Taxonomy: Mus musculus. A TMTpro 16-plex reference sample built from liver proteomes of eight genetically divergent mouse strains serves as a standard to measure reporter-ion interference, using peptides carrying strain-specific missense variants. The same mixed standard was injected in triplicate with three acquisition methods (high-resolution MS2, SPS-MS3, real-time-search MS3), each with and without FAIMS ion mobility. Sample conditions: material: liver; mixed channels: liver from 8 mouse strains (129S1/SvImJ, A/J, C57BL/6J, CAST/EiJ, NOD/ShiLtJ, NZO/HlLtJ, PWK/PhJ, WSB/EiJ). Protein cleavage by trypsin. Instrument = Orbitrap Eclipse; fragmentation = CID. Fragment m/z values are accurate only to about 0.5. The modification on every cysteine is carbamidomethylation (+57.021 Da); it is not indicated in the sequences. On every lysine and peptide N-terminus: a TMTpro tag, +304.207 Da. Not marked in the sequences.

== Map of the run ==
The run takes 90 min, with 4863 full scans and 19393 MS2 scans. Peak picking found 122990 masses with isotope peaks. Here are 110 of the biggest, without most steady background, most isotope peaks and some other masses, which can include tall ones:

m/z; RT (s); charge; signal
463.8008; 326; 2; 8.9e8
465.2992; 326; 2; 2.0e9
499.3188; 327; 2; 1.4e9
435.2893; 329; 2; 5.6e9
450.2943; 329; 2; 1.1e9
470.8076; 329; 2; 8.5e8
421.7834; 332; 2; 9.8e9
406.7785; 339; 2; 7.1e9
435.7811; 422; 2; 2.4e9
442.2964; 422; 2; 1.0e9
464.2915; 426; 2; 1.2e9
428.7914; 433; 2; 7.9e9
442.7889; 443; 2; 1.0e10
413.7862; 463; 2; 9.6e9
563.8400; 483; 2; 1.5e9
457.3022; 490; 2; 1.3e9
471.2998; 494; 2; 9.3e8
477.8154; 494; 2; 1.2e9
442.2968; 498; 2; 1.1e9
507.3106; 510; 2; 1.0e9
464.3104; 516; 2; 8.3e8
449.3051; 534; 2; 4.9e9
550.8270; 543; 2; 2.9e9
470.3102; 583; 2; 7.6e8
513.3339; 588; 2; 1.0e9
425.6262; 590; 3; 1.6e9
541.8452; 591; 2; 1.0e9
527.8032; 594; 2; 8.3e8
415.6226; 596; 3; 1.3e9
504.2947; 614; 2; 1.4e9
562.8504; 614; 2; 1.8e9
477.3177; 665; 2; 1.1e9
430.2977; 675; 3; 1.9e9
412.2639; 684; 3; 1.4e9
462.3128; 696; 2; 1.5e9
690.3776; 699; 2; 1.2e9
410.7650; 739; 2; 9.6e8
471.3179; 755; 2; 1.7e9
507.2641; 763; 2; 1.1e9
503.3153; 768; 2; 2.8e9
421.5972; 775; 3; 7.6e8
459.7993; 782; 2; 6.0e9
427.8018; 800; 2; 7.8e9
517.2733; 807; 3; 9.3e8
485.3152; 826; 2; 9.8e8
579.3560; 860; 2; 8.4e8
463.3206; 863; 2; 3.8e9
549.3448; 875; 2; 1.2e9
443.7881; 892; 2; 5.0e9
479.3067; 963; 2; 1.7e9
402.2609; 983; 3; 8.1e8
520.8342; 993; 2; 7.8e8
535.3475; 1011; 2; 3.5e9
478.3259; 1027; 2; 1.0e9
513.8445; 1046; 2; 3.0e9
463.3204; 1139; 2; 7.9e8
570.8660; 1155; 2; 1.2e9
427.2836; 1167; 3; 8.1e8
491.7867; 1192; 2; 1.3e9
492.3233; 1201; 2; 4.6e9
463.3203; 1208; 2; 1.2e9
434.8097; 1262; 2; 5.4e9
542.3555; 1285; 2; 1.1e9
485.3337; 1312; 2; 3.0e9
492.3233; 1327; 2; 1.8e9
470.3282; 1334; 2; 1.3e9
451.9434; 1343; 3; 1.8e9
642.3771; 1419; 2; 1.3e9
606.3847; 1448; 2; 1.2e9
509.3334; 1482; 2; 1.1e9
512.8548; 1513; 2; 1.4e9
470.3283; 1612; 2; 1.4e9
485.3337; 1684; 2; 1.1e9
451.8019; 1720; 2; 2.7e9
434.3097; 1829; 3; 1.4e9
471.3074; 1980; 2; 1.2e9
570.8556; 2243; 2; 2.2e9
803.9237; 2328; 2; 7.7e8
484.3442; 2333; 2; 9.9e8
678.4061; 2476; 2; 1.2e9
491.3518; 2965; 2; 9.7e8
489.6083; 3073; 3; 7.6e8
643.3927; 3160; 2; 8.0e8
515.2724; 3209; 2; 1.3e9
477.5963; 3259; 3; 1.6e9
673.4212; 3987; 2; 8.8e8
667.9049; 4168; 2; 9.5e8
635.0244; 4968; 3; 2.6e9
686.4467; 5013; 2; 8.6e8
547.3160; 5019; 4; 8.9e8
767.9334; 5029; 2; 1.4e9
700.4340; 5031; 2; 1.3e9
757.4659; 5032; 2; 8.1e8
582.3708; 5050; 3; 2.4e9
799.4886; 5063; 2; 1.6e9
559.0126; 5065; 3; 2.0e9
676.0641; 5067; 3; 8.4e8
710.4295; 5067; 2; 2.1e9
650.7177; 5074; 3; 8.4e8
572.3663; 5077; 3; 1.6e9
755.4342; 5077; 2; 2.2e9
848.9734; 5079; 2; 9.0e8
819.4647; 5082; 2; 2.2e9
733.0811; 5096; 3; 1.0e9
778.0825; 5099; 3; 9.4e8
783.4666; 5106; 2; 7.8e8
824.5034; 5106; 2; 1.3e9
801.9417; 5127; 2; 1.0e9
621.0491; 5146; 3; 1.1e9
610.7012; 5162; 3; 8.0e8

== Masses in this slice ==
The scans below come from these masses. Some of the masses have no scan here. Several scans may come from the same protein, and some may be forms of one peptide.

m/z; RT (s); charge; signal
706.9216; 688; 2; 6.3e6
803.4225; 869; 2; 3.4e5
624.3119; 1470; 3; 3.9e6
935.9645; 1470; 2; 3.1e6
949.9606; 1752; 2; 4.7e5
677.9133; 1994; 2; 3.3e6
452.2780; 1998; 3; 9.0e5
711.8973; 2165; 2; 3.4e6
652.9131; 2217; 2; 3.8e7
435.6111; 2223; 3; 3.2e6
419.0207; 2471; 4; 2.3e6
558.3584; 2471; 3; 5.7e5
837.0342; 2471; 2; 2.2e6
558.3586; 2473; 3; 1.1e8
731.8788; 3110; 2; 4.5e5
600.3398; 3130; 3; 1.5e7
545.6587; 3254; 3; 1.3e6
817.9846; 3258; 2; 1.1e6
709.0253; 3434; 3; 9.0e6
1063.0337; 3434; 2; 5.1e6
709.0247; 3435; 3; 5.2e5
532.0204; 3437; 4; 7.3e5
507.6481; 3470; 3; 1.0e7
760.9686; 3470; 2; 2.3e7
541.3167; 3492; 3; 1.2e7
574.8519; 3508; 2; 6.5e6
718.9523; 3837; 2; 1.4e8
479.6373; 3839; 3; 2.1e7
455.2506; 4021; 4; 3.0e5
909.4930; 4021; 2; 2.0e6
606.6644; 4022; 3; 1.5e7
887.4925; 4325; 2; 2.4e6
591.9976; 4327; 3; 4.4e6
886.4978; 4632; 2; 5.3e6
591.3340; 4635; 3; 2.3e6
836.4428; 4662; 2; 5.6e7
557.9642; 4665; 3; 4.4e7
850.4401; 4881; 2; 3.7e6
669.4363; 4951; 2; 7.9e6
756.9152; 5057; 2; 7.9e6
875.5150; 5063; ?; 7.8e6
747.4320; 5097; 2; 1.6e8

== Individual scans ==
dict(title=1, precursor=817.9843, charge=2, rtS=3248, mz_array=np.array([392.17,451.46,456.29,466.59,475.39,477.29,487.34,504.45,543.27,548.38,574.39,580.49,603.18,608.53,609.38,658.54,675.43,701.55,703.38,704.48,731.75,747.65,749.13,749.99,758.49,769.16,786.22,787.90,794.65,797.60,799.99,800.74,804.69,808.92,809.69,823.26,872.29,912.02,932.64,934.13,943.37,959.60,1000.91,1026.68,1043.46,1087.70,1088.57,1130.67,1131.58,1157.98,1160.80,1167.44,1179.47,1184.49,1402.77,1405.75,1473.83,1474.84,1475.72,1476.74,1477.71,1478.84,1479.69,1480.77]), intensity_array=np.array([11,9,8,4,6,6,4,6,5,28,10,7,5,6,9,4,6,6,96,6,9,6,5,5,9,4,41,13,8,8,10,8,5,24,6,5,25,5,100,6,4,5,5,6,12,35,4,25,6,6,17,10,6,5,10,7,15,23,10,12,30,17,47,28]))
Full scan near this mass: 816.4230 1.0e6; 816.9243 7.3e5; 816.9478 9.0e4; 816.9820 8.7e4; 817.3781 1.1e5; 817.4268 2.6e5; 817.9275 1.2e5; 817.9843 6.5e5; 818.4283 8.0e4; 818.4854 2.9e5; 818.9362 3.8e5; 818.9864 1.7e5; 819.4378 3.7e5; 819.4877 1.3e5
Annotation:
mz,ion
451.46,y1
609.38,y3
932.64,y6
1160.80,y8
475.39,b2
574.39,b3
703.38,b4
1026.68,b7
1184.49,b9
675.43,a4
808.92,precursor-18(2+)
704.48,b4 isotope
Leading candidate: GIVEPPEGTK
Assignment confidence: strong

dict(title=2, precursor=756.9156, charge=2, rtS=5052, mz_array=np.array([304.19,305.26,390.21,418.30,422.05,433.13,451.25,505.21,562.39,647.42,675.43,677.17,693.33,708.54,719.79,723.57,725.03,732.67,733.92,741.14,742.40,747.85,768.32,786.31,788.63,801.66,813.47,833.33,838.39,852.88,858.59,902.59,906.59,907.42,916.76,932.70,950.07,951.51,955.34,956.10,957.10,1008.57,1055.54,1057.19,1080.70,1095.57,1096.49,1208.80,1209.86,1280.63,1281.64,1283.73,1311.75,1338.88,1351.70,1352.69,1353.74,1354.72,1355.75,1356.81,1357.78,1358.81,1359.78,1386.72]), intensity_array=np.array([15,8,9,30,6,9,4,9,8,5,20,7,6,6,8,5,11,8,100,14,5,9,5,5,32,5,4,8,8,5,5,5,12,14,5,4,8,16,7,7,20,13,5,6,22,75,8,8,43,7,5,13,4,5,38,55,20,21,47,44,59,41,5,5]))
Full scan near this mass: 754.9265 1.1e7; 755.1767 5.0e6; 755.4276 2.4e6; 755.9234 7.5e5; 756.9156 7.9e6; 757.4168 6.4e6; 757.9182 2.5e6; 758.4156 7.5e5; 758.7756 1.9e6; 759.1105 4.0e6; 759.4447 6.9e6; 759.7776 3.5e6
Annotation:
mz,ion
304.19,y2
838.39,y6
951.51,y7
1008.57,y8
1095.57,y9
418.30,b1
562.39,b3
1209.86,b8
1338.88,b9
390.21,a1
647.42,a4
505.21,b2 or y8(2+)
675.43,b4 or y5
747.85,precursor-18(2+)
1096.49,y9 isotope
Leading candidate: ISGLYEEIER
Assignment confidence: very strong

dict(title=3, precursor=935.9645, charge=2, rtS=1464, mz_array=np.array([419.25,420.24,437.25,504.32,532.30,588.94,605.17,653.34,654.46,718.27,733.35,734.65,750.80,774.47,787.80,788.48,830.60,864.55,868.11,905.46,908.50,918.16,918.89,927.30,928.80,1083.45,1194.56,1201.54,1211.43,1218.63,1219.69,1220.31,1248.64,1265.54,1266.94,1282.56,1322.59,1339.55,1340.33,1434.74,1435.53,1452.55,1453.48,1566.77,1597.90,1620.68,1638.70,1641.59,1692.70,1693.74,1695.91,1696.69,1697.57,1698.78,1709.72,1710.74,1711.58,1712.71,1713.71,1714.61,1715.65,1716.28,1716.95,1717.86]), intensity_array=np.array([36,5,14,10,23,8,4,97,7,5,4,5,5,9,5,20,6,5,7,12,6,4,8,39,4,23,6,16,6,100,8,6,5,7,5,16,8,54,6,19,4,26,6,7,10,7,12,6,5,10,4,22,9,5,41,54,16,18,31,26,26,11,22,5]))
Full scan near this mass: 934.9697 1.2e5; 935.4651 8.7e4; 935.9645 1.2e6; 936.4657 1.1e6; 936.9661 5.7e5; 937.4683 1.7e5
Annotation:
mz,ion
437.25,y3
653.34,y5
1083.45,y9
1211.43,y10
1282.56,y11
1339.55,y12
1452.55,y13
419.25,b1
532.30,b2
788.48,b5
1218.63,b9
1434.74,b11
1597.90,b12
1696.69,b13
1194.56,y10-17
1265.54,y11-17
1322.59,y12-17
1201.54,b9-17
504.32,a2
927.30,precursor-18(2+)
654.46,y5 isotope
1219.69,b9 isotope
1453.48,y13 isotope
1697.57,b13 isotope
Leading candidate: NIGAQSNNDSEYVR
Assignment confidence: very strong

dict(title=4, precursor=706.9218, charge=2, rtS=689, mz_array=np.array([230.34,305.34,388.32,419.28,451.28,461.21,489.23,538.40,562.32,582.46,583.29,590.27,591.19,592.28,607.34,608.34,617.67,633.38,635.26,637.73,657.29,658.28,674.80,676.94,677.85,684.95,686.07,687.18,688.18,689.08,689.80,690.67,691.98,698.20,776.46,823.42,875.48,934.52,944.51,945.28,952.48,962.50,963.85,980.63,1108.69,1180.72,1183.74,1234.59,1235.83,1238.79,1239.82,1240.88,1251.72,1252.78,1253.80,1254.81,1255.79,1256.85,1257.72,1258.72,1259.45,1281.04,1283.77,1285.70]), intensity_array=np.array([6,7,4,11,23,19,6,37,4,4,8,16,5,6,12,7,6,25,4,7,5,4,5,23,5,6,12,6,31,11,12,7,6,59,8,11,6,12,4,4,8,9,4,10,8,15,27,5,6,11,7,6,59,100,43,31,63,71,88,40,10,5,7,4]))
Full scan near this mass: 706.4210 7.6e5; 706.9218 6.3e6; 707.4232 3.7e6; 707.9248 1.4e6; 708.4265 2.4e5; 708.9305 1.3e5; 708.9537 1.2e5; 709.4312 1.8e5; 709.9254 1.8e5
Annotation:
mz,ion
451.28,y1
538.40,y2
823.42,y5
952.48,y6
461.21,b1
590.27,b2
776.46,b4
875.48,b5
962.50,b6
944.51,b6-18
562.32,a2
934.52,a6 or y6-18
698.20,precursor-18(2+)
591.19,b2 isotope
Leading candidate: REDAVSK
Assignment confidence: strong

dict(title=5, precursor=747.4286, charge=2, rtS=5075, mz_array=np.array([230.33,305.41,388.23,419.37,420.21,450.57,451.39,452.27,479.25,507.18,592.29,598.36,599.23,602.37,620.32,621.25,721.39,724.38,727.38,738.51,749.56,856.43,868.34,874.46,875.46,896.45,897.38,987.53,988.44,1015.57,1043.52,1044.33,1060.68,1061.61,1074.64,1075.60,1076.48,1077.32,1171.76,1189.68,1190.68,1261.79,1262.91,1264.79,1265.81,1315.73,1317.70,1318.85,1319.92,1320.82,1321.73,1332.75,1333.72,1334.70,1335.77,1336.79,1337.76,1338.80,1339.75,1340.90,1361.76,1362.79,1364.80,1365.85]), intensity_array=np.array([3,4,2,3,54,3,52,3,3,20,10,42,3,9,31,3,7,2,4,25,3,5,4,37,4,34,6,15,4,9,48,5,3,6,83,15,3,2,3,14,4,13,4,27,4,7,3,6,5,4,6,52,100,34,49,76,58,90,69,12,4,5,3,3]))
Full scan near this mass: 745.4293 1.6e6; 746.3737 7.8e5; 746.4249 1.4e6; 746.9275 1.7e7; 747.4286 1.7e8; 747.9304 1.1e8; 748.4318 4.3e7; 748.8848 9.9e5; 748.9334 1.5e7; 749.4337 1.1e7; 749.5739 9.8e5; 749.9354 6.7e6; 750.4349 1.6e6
Annotation:
mz,ion
451.39,y1
598.36,y2
874.46,y4
987.53,y5
1074.64,y6
420.21,b1
507.18,b2
620.32,b3
896.45,b5
1043.52,b6
727.38,y3-18
856.43,y4-18
602.37,b3-18
479.25,a2
592.29,a3
721.39,a4
1015.57,a6
738.51,precursor-18(2+)
452.27,y1 isotope
599.23,y2 isotope
621.25,b3 isotope
875.46,y4 isotope
897.38,b5 isotope
988.44,y5 isotope
1044.33,b6 isotope
1075.60,y6 isotope
Leading candidate: DSIEFFK
Assignment confidence: very strong

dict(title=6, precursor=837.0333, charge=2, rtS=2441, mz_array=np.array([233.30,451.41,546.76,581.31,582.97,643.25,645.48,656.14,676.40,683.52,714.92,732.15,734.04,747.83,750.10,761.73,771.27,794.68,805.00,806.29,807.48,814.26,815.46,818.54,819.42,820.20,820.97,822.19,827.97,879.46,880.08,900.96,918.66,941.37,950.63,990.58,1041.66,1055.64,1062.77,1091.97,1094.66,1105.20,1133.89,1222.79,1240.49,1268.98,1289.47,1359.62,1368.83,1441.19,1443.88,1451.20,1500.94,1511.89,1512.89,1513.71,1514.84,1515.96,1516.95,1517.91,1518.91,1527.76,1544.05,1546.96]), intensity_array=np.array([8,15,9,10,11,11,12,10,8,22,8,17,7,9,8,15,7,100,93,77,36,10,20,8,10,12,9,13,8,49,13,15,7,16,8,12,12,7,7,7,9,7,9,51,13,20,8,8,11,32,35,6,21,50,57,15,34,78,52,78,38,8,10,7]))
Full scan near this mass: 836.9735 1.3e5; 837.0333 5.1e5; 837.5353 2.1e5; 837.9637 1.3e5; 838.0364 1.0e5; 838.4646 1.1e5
Annotation:
mz,ion
451.41,y1
683.52,y3
879.46,y5
794.68,b2
1091.97,b5
1222.79,b6
827.97,precursor-18(2+)
Leading candidate: GKPVTMK
Assignment confidence: strong

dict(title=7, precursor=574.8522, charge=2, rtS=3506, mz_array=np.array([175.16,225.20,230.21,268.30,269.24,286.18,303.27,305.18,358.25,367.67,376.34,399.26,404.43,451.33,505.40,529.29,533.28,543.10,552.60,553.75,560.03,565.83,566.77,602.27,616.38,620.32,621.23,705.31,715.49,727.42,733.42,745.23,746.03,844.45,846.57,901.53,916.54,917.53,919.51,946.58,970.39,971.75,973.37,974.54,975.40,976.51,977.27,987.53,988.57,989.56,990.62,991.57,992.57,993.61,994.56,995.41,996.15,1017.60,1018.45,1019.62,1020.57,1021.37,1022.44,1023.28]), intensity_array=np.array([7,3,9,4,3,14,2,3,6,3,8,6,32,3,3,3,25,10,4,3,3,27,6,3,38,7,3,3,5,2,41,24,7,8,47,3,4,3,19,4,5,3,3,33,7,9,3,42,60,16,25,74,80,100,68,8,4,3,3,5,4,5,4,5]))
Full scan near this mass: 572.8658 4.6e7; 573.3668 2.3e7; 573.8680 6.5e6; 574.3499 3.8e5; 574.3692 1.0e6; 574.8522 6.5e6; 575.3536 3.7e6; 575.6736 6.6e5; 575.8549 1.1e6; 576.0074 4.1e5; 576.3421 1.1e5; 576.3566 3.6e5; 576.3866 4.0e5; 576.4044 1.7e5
Annotation:
mz,ion
175.16,y1
303.27,y2
529.29,y4
616.38,y5
745.23,y6
404.43,b1
533.28,b2
620.32,b3
733.42,b4
846.57,b5
974.54,b6
286.18,y2-17
399.26,y3-17
727.42,y6-18
602.27,b3-18
715.49,b4-18
376.34,a1
505.40,a2
946.58,a6
565.83,precursor-18(2+)
621.23,b3 isotope
746.03,y6 isotope
975.40,b6 isotope
Leading candidate: VESLIQR
Assignment confidence: very strong

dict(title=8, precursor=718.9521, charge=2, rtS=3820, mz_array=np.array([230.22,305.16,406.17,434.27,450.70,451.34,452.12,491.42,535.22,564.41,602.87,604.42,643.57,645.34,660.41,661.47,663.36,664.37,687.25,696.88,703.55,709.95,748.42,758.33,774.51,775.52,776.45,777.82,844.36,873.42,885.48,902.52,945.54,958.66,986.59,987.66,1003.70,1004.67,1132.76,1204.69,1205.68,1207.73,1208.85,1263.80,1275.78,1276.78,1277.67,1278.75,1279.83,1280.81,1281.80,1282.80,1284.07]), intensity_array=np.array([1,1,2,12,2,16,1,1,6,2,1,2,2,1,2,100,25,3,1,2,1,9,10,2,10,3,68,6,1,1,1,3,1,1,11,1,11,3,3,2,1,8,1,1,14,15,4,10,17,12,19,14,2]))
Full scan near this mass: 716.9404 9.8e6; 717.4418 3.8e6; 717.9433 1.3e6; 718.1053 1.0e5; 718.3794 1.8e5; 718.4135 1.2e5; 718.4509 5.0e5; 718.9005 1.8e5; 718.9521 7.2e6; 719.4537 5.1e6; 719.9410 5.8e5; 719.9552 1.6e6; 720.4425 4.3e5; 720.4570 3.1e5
Annotation:
mz,ion
451.34,y1
564.41,y2
661.47,y3
774.51,y4
902.52,y5
1003.70,y6
434.27,b1
535.22,b2
663.36,b3
776.45,b4
986.59,b6
643.57,y3-18
758.33,b4-18
748.42,a4
709.95,precursor-18(2+)
664.37,b3 isotope
775.52,y4 isotope
987.66,b6 isotope
1004.67,y6 isotope
Leading candidate: ETQIPLK
Assignment confidence: very strong

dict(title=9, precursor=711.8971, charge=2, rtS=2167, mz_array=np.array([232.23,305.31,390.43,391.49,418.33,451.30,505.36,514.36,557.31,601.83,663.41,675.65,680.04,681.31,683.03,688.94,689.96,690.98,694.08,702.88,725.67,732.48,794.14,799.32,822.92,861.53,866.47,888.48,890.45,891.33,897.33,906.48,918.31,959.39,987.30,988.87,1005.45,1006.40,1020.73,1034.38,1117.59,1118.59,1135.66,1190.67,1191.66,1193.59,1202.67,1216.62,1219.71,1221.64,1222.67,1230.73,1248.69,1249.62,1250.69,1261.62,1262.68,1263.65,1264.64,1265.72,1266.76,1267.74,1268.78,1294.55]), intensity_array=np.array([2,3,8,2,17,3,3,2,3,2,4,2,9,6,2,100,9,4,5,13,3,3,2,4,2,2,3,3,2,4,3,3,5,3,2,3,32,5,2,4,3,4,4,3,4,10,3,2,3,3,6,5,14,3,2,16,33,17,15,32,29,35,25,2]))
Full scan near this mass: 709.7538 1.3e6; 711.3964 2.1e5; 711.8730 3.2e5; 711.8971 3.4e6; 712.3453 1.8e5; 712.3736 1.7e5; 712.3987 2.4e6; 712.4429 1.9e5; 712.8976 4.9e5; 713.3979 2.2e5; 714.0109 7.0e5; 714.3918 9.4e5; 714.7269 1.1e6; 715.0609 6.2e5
Annotation:
mz,ion
732.48,y8
861.53,y9
918.31,y10
1005.45,y11
418.33,b1
505.36,b2
906.48,b7
1034.38,b9
1135.66,b10
1248.69,b11
888.48,b7-18
1117.59,b10-18
1230.73,b11-18
663.41,a4
702.88,precursor-18(2+)
1006.40,y11 isotope
1249.62,b11 isotope
Leading candidate: LSGT[Formyl]GSAGATIR
Assignment confidence: moderate
Not ruled out: LSGTGS[Formyl]AGATIR (very weak)

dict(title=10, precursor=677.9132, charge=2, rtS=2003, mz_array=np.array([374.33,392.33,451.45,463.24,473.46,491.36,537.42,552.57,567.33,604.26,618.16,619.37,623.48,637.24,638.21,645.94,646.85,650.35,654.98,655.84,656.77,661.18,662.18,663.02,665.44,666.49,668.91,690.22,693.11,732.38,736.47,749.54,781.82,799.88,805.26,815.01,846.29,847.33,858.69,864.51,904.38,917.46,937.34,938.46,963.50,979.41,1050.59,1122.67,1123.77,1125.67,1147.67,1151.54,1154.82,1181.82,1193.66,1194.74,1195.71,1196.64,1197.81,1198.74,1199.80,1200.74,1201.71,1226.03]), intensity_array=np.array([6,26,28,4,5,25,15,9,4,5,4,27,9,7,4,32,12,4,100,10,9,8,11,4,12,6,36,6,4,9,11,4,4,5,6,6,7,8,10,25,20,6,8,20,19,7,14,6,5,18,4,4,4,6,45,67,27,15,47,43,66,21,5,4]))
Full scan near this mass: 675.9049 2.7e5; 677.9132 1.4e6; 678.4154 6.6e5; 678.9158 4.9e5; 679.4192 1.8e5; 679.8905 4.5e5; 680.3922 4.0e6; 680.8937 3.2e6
Annotation:
mz,ion
451.45,y1
552.57,y2
623.48,y3
864.51,y5
491.36,b2
604.26,b3
732.38,b4
904.38,b6
473.46,b2-18
463.24,a2
668.91,precursor-18(2+)
Leading candidate: ADLQATK
Assignment confidence: strong

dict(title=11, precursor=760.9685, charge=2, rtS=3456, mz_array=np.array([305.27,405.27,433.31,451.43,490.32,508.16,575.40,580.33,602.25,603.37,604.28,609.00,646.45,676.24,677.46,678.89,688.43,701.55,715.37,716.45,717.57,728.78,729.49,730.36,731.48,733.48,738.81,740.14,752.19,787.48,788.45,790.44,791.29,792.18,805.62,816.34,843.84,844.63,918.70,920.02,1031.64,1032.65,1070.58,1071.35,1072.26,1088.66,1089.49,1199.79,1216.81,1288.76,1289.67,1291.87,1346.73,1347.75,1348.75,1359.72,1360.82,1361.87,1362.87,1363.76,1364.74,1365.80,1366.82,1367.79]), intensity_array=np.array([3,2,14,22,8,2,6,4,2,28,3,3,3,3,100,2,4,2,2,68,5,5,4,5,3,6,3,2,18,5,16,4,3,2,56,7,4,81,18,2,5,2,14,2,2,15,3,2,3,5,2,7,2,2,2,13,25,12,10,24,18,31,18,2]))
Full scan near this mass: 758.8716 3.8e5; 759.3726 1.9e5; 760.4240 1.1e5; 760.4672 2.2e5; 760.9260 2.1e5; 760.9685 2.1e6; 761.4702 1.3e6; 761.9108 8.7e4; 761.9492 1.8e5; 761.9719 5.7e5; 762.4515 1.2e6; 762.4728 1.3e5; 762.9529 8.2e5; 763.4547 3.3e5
Annotation:
mz,ion
451.43,y1
580.33,y2
677.46,y3
805.62,y4
918.70,y5
1031.64,y6
1088.66,y7
433.31,b1
490.32,b2
603.37,b3
716.45,b4
844.63,b5
1070.58,b7
787.48,y4-18
788.45,y4-17
405.27,a1
575.40,a3
688.43,a4
752.19,precursor-18(2+)
604.28,b3 isotope
717.57,b4 isotope
1032.65,y6 isotope
1089.49,y7 isotope
Leading candidate: QGLLQPEK
Assignment confidence: strong
Not ruled out: QGILQPEK (very weak)

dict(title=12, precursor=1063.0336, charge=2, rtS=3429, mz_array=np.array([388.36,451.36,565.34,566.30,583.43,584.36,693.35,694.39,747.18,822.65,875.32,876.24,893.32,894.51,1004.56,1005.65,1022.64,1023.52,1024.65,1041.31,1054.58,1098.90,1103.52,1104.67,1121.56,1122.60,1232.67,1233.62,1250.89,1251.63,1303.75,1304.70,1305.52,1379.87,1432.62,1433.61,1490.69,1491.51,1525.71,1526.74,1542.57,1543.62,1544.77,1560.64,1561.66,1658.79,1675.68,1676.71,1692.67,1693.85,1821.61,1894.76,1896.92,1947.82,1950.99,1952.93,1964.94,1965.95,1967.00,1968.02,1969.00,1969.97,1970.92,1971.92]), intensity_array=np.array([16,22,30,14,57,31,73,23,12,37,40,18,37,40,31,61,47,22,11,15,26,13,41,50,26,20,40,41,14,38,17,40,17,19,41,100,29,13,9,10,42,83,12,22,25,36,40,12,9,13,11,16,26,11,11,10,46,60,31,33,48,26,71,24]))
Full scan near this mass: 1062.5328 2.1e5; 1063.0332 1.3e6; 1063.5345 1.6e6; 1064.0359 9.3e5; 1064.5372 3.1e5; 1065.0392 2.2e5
Annotation:
mz,ion
451.36,y1
693.35,y4
822.65,y5
893.32,y6
1022.64,y7
1121.56,y8
1250.89,y9
1379.87,y10
1542.57,y11
583.43,b2
875.32,b4
1004.56,b5
1103.52,b6
1232.67,b7
1303.75,b8
1432.62,b9
1560.64,b11
1525.71,y11-17
565.34,y2 or b2-18
694.39,y4 isotope
876.24,b4 isotope
1023.52,y7 isotope
1122.60,y8 isotope
1526.74,y11-17 isotope
1561.66,b11 isotope
Leading candidate: YDYEEVEAEGANK
Assignment confidence: very strong

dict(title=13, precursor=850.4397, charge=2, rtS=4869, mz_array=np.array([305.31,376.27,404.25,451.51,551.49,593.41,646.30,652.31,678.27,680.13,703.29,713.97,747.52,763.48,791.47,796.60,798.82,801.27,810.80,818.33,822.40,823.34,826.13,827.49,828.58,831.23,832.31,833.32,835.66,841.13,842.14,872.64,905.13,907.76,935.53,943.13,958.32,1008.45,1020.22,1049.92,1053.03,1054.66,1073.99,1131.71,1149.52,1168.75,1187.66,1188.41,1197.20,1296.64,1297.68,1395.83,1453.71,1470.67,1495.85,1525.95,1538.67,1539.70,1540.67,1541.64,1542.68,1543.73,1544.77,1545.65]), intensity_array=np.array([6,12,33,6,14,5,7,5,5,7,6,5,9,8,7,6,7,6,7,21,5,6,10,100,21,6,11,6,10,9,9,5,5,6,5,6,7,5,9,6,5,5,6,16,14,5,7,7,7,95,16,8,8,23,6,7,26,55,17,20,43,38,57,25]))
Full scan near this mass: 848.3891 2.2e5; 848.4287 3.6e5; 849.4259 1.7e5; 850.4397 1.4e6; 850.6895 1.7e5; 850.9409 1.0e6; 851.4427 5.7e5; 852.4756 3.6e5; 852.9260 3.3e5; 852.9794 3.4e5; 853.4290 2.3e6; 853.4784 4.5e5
Annotation:
mz,ion
646.30,y8
747.52,y9
1149.52,y12
551.49,b2
1054.66,b6
935.53,b5-18
376.27,a1
652.31,a3
404.25,y4 or b1
1296.64,y13 or b10
Leading candidate: VFT[Formyl]SWTGGGAAASR
Assignment confidence: weak
Not ruled out: VFTS[Formyl]WTGGGAAASR (very weak)

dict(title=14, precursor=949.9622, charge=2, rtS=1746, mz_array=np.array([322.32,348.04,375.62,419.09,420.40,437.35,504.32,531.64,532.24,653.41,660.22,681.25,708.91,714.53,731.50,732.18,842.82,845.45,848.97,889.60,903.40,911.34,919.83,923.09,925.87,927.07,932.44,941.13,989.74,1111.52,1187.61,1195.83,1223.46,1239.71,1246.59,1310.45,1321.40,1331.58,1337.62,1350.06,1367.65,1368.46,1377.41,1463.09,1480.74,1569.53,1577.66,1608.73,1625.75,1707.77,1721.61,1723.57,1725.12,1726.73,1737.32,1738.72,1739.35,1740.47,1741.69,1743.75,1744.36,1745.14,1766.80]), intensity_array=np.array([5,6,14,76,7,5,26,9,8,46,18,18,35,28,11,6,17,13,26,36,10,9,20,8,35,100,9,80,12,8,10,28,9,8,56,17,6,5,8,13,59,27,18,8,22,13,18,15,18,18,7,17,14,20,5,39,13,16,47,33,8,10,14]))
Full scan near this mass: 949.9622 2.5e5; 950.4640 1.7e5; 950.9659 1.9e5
Relative to scan 3, this peptide measures about 28.00 Da heavier. The peaks in common include that scan's b1, b2, y3 and y5. Moved by the same mass: that scan's b9 to 1246.59, b12 to 1625.75, y9 to 1111.52, y10 to 1239.71, y11 to 1310.45.
Annotation:
mz,ion
437.35,y3
653.41,y5
1111.52,y9
1239.71,y10
1310.45,y11
1367.65,y12
1480.74,y13
419.09,b1
532.24,b2
660.22,b4
903.40,b6
1246.59,b9
1625.75,b12
420.40,y3-17
1608.73,b12-17
1707.77,b13-17
504.32,a2
941.13,precursor-18(2+)
1368.46,y12 isotope
Leading candidate: NIGAQS[Formyl]NNDSEYVR
Assignment confidence: strong

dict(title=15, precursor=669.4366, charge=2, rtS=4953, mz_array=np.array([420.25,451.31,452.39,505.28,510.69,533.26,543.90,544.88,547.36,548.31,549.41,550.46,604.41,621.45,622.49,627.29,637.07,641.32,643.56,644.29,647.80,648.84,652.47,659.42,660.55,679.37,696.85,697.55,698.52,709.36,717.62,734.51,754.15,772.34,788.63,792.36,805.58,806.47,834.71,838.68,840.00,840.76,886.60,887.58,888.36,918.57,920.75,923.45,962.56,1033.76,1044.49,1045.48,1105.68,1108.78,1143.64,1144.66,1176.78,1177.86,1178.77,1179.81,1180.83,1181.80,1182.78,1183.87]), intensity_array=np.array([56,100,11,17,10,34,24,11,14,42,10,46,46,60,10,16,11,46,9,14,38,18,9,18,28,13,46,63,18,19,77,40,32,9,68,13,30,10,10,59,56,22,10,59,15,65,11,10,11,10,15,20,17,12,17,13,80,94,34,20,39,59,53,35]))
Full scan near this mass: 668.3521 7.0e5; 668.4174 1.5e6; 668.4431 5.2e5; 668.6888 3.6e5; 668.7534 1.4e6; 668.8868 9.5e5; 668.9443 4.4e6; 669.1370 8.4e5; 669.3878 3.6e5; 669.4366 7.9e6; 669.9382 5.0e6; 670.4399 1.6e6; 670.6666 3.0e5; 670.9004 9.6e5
Annotation:
mz,ion
451.31,y1
550.46,y2
621.45,y3
734.51,y4
805.58,y5
918.57,y6
420.25,b1
533.26,b2
604.41,b3
717.62,b4
887.58,b6
505.28,a2
660.55,precursor-18(2+)
452.39,y1 isotope
622.49,y3 isotope
806.47,y5 isotope
Leading candidate: DLALAVK
Assignment confidence: very strong

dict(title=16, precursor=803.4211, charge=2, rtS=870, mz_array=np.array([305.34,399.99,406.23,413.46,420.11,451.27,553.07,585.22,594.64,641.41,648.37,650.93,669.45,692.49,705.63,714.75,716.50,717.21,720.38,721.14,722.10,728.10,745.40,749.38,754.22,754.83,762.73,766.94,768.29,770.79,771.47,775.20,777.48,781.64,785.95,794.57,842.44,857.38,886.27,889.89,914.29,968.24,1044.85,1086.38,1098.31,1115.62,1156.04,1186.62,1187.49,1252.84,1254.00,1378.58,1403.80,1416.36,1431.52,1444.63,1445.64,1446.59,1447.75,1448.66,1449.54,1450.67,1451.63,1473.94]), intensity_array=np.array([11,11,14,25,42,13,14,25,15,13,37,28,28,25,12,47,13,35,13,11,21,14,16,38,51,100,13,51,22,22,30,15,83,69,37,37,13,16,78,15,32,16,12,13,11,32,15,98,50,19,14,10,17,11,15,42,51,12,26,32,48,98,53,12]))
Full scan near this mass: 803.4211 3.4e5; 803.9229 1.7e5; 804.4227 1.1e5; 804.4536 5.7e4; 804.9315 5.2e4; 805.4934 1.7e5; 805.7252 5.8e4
Annotation:
mz,ion
648.37,y5
749.38,y6
886.27,y7
1115.62,y9
1186.62,y10
420.11,b1
720.38,b4
857.38,b5
1086.38,b7
650.93,b9(2+)
1431.52,b10
716.50,b10(2+)
692.49,a4
794.57,precursor-18(2+)
Leading candidate: DATQHTQTLMR
Assignment confidence: very strong

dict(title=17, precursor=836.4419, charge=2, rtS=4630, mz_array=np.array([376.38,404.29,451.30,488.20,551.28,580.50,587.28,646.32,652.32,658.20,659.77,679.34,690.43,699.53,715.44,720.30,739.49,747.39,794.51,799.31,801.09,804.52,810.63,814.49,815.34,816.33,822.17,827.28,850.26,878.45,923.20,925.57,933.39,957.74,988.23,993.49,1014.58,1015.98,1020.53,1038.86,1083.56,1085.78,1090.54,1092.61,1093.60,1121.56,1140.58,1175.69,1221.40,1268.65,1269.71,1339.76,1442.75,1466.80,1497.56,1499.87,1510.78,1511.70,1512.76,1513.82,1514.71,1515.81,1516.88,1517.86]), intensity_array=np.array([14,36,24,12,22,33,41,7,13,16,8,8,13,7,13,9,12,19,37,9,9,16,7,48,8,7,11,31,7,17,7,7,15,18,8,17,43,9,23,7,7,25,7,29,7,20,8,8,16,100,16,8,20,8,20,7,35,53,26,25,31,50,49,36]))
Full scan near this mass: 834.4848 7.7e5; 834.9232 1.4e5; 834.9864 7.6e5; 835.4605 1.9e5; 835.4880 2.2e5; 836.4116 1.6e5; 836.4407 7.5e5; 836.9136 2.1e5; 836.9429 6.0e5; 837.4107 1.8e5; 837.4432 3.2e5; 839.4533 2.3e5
Annotation:
mz,ion
646.32,y8
747.39,y9
933.39,y10
1020.53,y11
1121.56,y12
1268.65,y13
551.28,b2
652.32,b3
739.49,b4
925.57,b5
1083.56,b7
1140.58,b8
1339.76,b11
376.38,a1
404.29,y4 or b1
827.28,precursor-18(2+)
1269.71,y13 isotope
Leading candidate: VFTSWTGGGAAASR
Assignment confidence: very strong

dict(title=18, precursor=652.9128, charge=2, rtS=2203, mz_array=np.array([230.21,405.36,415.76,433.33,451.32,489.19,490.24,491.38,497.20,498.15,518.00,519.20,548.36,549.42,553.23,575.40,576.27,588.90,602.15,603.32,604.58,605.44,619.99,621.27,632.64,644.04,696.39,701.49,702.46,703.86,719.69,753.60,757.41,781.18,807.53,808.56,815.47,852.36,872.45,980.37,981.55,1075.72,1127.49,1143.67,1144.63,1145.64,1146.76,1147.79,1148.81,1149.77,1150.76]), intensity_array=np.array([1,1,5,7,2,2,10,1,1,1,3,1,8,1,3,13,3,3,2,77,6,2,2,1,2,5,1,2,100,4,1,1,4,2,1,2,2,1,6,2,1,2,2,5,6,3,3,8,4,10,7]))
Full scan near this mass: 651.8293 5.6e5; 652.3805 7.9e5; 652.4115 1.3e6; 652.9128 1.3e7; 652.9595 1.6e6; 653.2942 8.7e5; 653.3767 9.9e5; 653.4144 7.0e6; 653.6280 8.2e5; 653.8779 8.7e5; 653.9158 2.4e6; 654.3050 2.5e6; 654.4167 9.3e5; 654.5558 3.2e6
Annotation:
mz,ion
451.32,y1
548.36,y2
702.46,y4
872.45,y6
490.24,b2
603.32,b3
757.41,b5
575.40,a3
644.04,precursor-18(2+)
491.38,b2 isotope
549.42,y2 isotope
Leading candidate: QGIPGPK
Assignment confidence: strong
Not ruled out: QGLPGPK (very weak)

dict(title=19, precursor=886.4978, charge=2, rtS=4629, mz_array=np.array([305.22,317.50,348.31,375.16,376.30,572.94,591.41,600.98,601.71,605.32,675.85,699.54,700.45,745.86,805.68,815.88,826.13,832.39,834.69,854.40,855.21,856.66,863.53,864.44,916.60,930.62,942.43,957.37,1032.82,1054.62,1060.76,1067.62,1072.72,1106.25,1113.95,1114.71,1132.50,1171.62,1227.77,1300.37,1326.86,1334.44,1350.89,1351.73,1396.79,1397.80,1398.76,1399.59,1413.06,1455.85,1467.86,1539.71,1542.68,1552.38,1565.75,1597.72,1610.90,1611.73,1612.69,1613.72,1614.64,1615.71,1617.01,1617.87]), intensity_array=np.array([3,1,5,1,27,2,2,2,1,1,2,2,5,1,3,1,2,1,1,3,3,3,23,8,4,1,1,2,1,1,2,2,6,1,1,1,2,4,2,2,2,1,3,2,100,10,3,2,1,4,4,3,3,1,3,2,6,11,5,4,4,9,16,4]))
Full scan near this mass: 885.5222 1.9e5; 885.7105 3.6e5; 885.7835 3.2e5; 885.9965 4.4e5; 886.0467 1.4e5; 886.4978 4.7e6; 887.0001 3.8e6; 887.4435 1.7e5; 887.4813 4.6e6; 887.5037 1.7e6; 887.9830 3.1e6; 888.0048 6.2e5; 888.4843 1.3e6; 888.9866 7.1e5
Annotation:
mz,ion
856.66,y8
1072.72,y10
1171.62,y11
1396.79,y13
376.30,b1
700.45,b4
916.60,b6
1227.77,b9
1326.86,b10
1455.85,b11
348.31,a1
1397.80,y13 isotope
Leading candidate: APQVS[Formyl]TPTLVEAAR
Assignment confidence: strong

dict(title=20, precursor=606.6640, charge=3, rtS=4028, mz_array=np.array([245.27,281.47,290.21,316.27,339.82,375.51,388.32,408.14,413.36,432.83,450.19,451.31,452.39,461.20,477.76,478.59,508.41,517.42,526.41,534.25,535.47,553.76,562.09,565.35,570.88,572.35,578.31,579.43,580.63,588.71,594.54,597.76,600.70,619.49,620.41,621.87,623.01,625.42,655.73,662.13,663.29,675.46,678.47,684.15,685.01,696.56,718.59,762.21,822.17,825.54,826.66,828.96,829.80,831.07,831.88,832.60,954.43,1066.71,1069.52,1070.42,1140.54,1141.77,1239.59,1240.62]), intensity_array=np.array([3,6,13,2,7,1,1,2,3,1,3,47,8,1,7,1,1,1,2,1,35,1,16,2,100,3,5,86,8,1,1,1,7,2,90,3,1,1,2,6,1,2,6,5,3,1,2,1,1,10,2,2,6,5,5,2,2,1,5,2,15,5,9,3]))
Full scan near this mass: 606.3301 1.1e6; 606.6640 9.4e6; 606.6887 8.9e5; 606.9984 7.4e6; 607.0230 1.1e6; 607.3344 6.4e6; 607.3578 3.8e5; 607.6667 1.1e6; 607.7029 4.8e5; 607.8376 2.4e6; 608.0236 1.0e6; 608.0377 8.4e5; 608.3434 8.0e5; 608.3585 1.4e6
Annotation:
mz,ion
451.31,y1
579.43,y2
290.21,y2(2+)
678.47,y3
339.82,y3(2+)
825.54,b4
477.76,b5(2+)
1069.52,b6
535.47,b6(2+)
1140.54,b7
570.88,b7(2+)
1239.59,b8
620.41,b8(2+)
562.09,b7-18(2+)
675.46,b9-18(2+)
600.70,precursor-18(3+)
452.39,y1 isotope
580.63,y2 isotope
826.66,b4 isotope
1070.42,b6 isotope
1240.62,b8 isotope
Leading candidate: DELYEDAVQK
Assignment confidence: very strong

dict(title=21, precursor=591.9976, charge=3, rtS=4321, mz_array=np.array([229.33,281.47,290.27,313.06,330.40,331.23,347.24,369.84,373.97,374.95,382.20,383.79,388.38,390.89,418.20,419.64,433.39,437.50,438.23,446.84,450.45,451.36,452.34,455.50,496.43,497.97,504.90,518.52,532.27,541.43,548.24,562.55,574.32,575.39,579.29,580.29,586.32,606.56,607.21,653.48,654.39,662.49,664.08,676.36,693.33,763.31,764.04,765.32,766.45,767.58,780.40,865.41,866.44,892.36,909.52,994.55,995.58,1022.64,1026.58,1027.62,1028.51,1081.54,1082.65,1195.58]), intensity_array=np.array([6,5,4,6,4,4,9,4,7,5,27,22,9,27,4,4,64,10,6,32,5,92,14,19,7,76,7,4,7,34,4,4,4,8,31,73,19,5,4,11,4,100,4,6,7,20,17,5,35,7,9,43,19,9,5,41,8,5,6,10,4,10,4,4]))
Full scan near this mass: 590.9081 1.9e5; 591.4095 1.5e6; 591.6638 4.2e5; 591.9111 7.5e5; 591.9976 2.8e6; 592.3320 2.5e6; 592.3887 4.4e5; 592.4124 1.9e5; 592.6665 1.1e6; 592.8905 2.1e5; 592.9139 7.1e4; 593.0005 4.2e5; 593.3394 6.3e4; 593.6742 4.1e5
Annotation:
mz,ion
451.36,y1
579.29,y2
290.27,y2(2+)
693.33,y3
347.24,y3(2+)
780.40,y4
390.89,y4(2+)
909.52,y5
455.50,y5(2+)
504.90,y6(2+)
580.29,b2
766.45,b3
383.79,b3(2+)
865.41,b4
994.55,b5
497.97,b5(2+)
1081.54,b6
541.43,b6(2+)
1195.58,b7
662.49,b8(2+)
676.36,y3-17
532.27,b6-18(2+)
653.48,b8-18(2+)
382.20,y4-17(2+) or y4-18(2+)
586.32,precursor-18(3+)
452.34,y1 isotope
767.58,b3 isotope
866.44,b4 isotope
995.58,b5 isotope
1082.65,b6 isotope
Leading candidate: QFWVESNQK
Assignment confidence: very strong

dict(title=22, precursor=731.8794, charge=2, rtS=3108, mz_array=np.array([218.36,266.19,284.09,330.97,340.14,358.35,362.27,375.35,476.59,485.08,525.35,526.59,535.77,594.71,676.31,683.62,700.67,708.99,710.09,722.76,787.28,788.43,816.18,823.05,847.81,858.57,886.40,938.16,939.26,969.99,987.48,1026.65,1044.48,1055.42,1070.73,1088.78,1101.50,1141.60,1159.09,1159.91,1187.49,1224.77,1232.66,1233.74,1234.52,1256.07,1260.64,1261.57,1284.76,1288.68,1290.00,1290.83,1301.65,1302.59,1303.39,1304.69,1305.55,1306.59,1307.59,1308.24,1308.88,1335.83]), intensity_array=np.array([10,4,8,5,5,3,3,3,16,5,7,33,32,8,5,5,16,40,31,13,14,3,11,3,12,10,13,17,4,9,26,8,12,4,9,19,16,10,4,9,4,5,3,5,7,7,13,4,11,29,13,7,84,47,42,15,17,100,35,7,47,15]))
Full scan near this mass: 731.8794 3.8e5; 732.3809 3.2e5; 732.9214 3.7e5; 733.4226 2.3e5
Annotation:
mz,ion
375.35,y3
676.31,y6
1101.50,y9
362.27,b1
525.35,b2
787.28,b4
886.40,b5
987.48,b6
1088.78,b7
1288.68,b9
1141.60,b8-18
1260.64,a9
722.76,precursor-18(2+)
788.43,b4 isotope
Leading candidate: GYS[Formyl]FVTTAER
Assignment confidence: strong

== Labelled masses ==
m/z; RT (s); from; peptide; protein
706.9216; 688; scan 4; REDAVSK; Ssr3
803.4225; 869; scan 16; DATQHTQTLMR; Acox2
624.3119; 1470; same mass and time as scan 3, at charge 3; NIGAQSNNDSEYVR; Cyp4v2
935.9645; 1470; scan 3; NIGAQSNNDSEYVR; Cyp4v2
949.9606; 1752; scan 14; NIGAQS[Formyl]NNDSEYVR; Cyp4v2
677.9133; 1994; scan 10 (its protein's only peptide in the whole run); ADLQATK; Clec4f (rests on one peptide)
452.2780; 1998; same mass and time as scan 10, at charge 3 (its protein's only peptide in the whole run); ADLQATK; Clec4f (rests on one peptide)
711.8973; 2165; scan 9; LSGT[Formyl]GSAGATIR (site uncertain); Pgm1
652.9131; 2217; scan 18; QGIPGPK; Cyp3a11 (or a close relative)
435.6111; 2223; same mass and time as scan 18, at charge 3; QGIPGPK; Cyp3a11 (or a close relative)
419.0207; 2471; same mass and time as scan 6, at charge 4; GKPVTMK; Cyp3a11 (or a close relative)
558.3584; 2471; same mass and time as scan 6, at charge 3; GKPVTMK; Cyp3a11 (or a close relative)
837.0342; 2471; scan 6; GKPVTMK; Cyp3a11 (or a close relative)
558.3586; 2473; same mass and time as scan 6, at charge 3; GKPVTMK; Cyp3a11 (or a close relative)
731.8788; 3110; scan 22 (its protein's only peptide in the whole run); GYS[Formyl]FVTTAER; Acta1 (or a close relative) (rests on one peptide)
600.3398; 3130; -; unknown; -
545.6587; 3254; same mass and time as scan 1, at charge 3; GIVEPPEGTK; Cmah
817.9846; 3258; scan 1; GIVEPPEGTK; Cmah
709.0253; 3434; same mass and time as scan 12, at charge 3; YDYEEVEAEGANK; Pgm1
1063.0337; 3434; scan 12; YDYEEVEAEGANK; Pgm1
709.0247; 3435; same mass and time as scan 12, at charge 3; YDYEEVEAEGANK; Pgm1
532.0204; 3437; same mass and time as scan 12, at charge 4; YDYEEVEAEGANK; Pgm1
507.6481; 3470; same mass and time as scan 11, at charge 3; QGLLQPEK; Cyp3a11 (or a close relative)
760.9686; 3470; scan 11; QGLLQPEK; Cyp3a11 (or a close relative)
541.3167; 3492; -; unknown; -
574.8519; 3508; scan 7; VESLIQR; Acox2
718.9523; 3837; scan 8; ETQIPLK; Cyp3a11 (or a close relative)
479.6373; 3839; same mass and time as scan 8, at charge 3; ETQIPLK; Cyp3a11 (or a close relative)
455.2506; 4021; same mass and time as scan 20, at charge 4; DELYEDAVQK; Acox2
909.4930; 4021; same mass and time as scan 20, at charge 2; DELYEDAVQK; Acox2
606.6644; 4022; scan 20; DELYEDAVQK; Acox2
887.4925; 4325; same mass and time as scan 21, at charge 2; QFWVESNQK; Cyp4v2
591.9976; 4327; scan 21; QFWVESNQK; Cyp4v2
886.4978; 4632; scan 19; APQVS[Formyl]TPTLVEAAR; Alb
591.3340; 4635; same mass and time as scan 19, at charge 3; APQVS[Formyl]TPTLVEAAR; Alb
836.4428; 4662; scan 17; VFTSWTGGGAAASR; Protease 1 (P15636) of Achromobacter lyticus, a contaminant
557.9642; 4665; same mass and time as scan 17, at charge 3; VFTSWTGGGAAASR; Protease 1 (P15636) of Achromobacter lyticus, a contaminant
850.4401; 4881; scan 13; VFT[Formyl]SWTGGGAAASR (site uncertain); Protease 1 (P15636) of Achromobacter lyticus, a contaminant
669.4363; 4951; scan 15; DLALAVK; Ttc38
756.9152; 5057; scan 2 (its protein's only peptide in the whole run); ISGLYEEIER; Atp8b4 (rests on one peptide)
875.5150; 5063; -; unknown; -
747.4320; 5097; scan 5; DSIEFFK; Cyp3a11 (or a close relative)

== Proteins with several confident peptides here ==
- Scans 3, 14 and 21: 2 peptides of Cytochrome P450 4V2 (Cyp4v2, Q9DBW0). These scans cover residues 208-221 and 487-495 of its 525 residues.
- Scans 5, 6, 8, 11 and 18: 5 peptides of Cytochrome P450 3A11 (Cyp3a11, Q64459). These scans cover residues 36-42, 167-173, 244-250, 471-477 and 481-488 of its 504 residues. Each could also come from a close relative.
- Scans 7, 16 and 20: 3 peptides of Peroxisomal acyl-coenzyme A oxidase 2 (Acox2, Q9QXD1). These scans cover residues 53-59, 74-83 and 513-523 of its 681 residues.
- Scans 9 and 12: 2 peptides of Phosphoglucomutase-1 (Pgm1, Q9D0F9). These scans cover residues 428-440 and 504-515 of its 562 residues.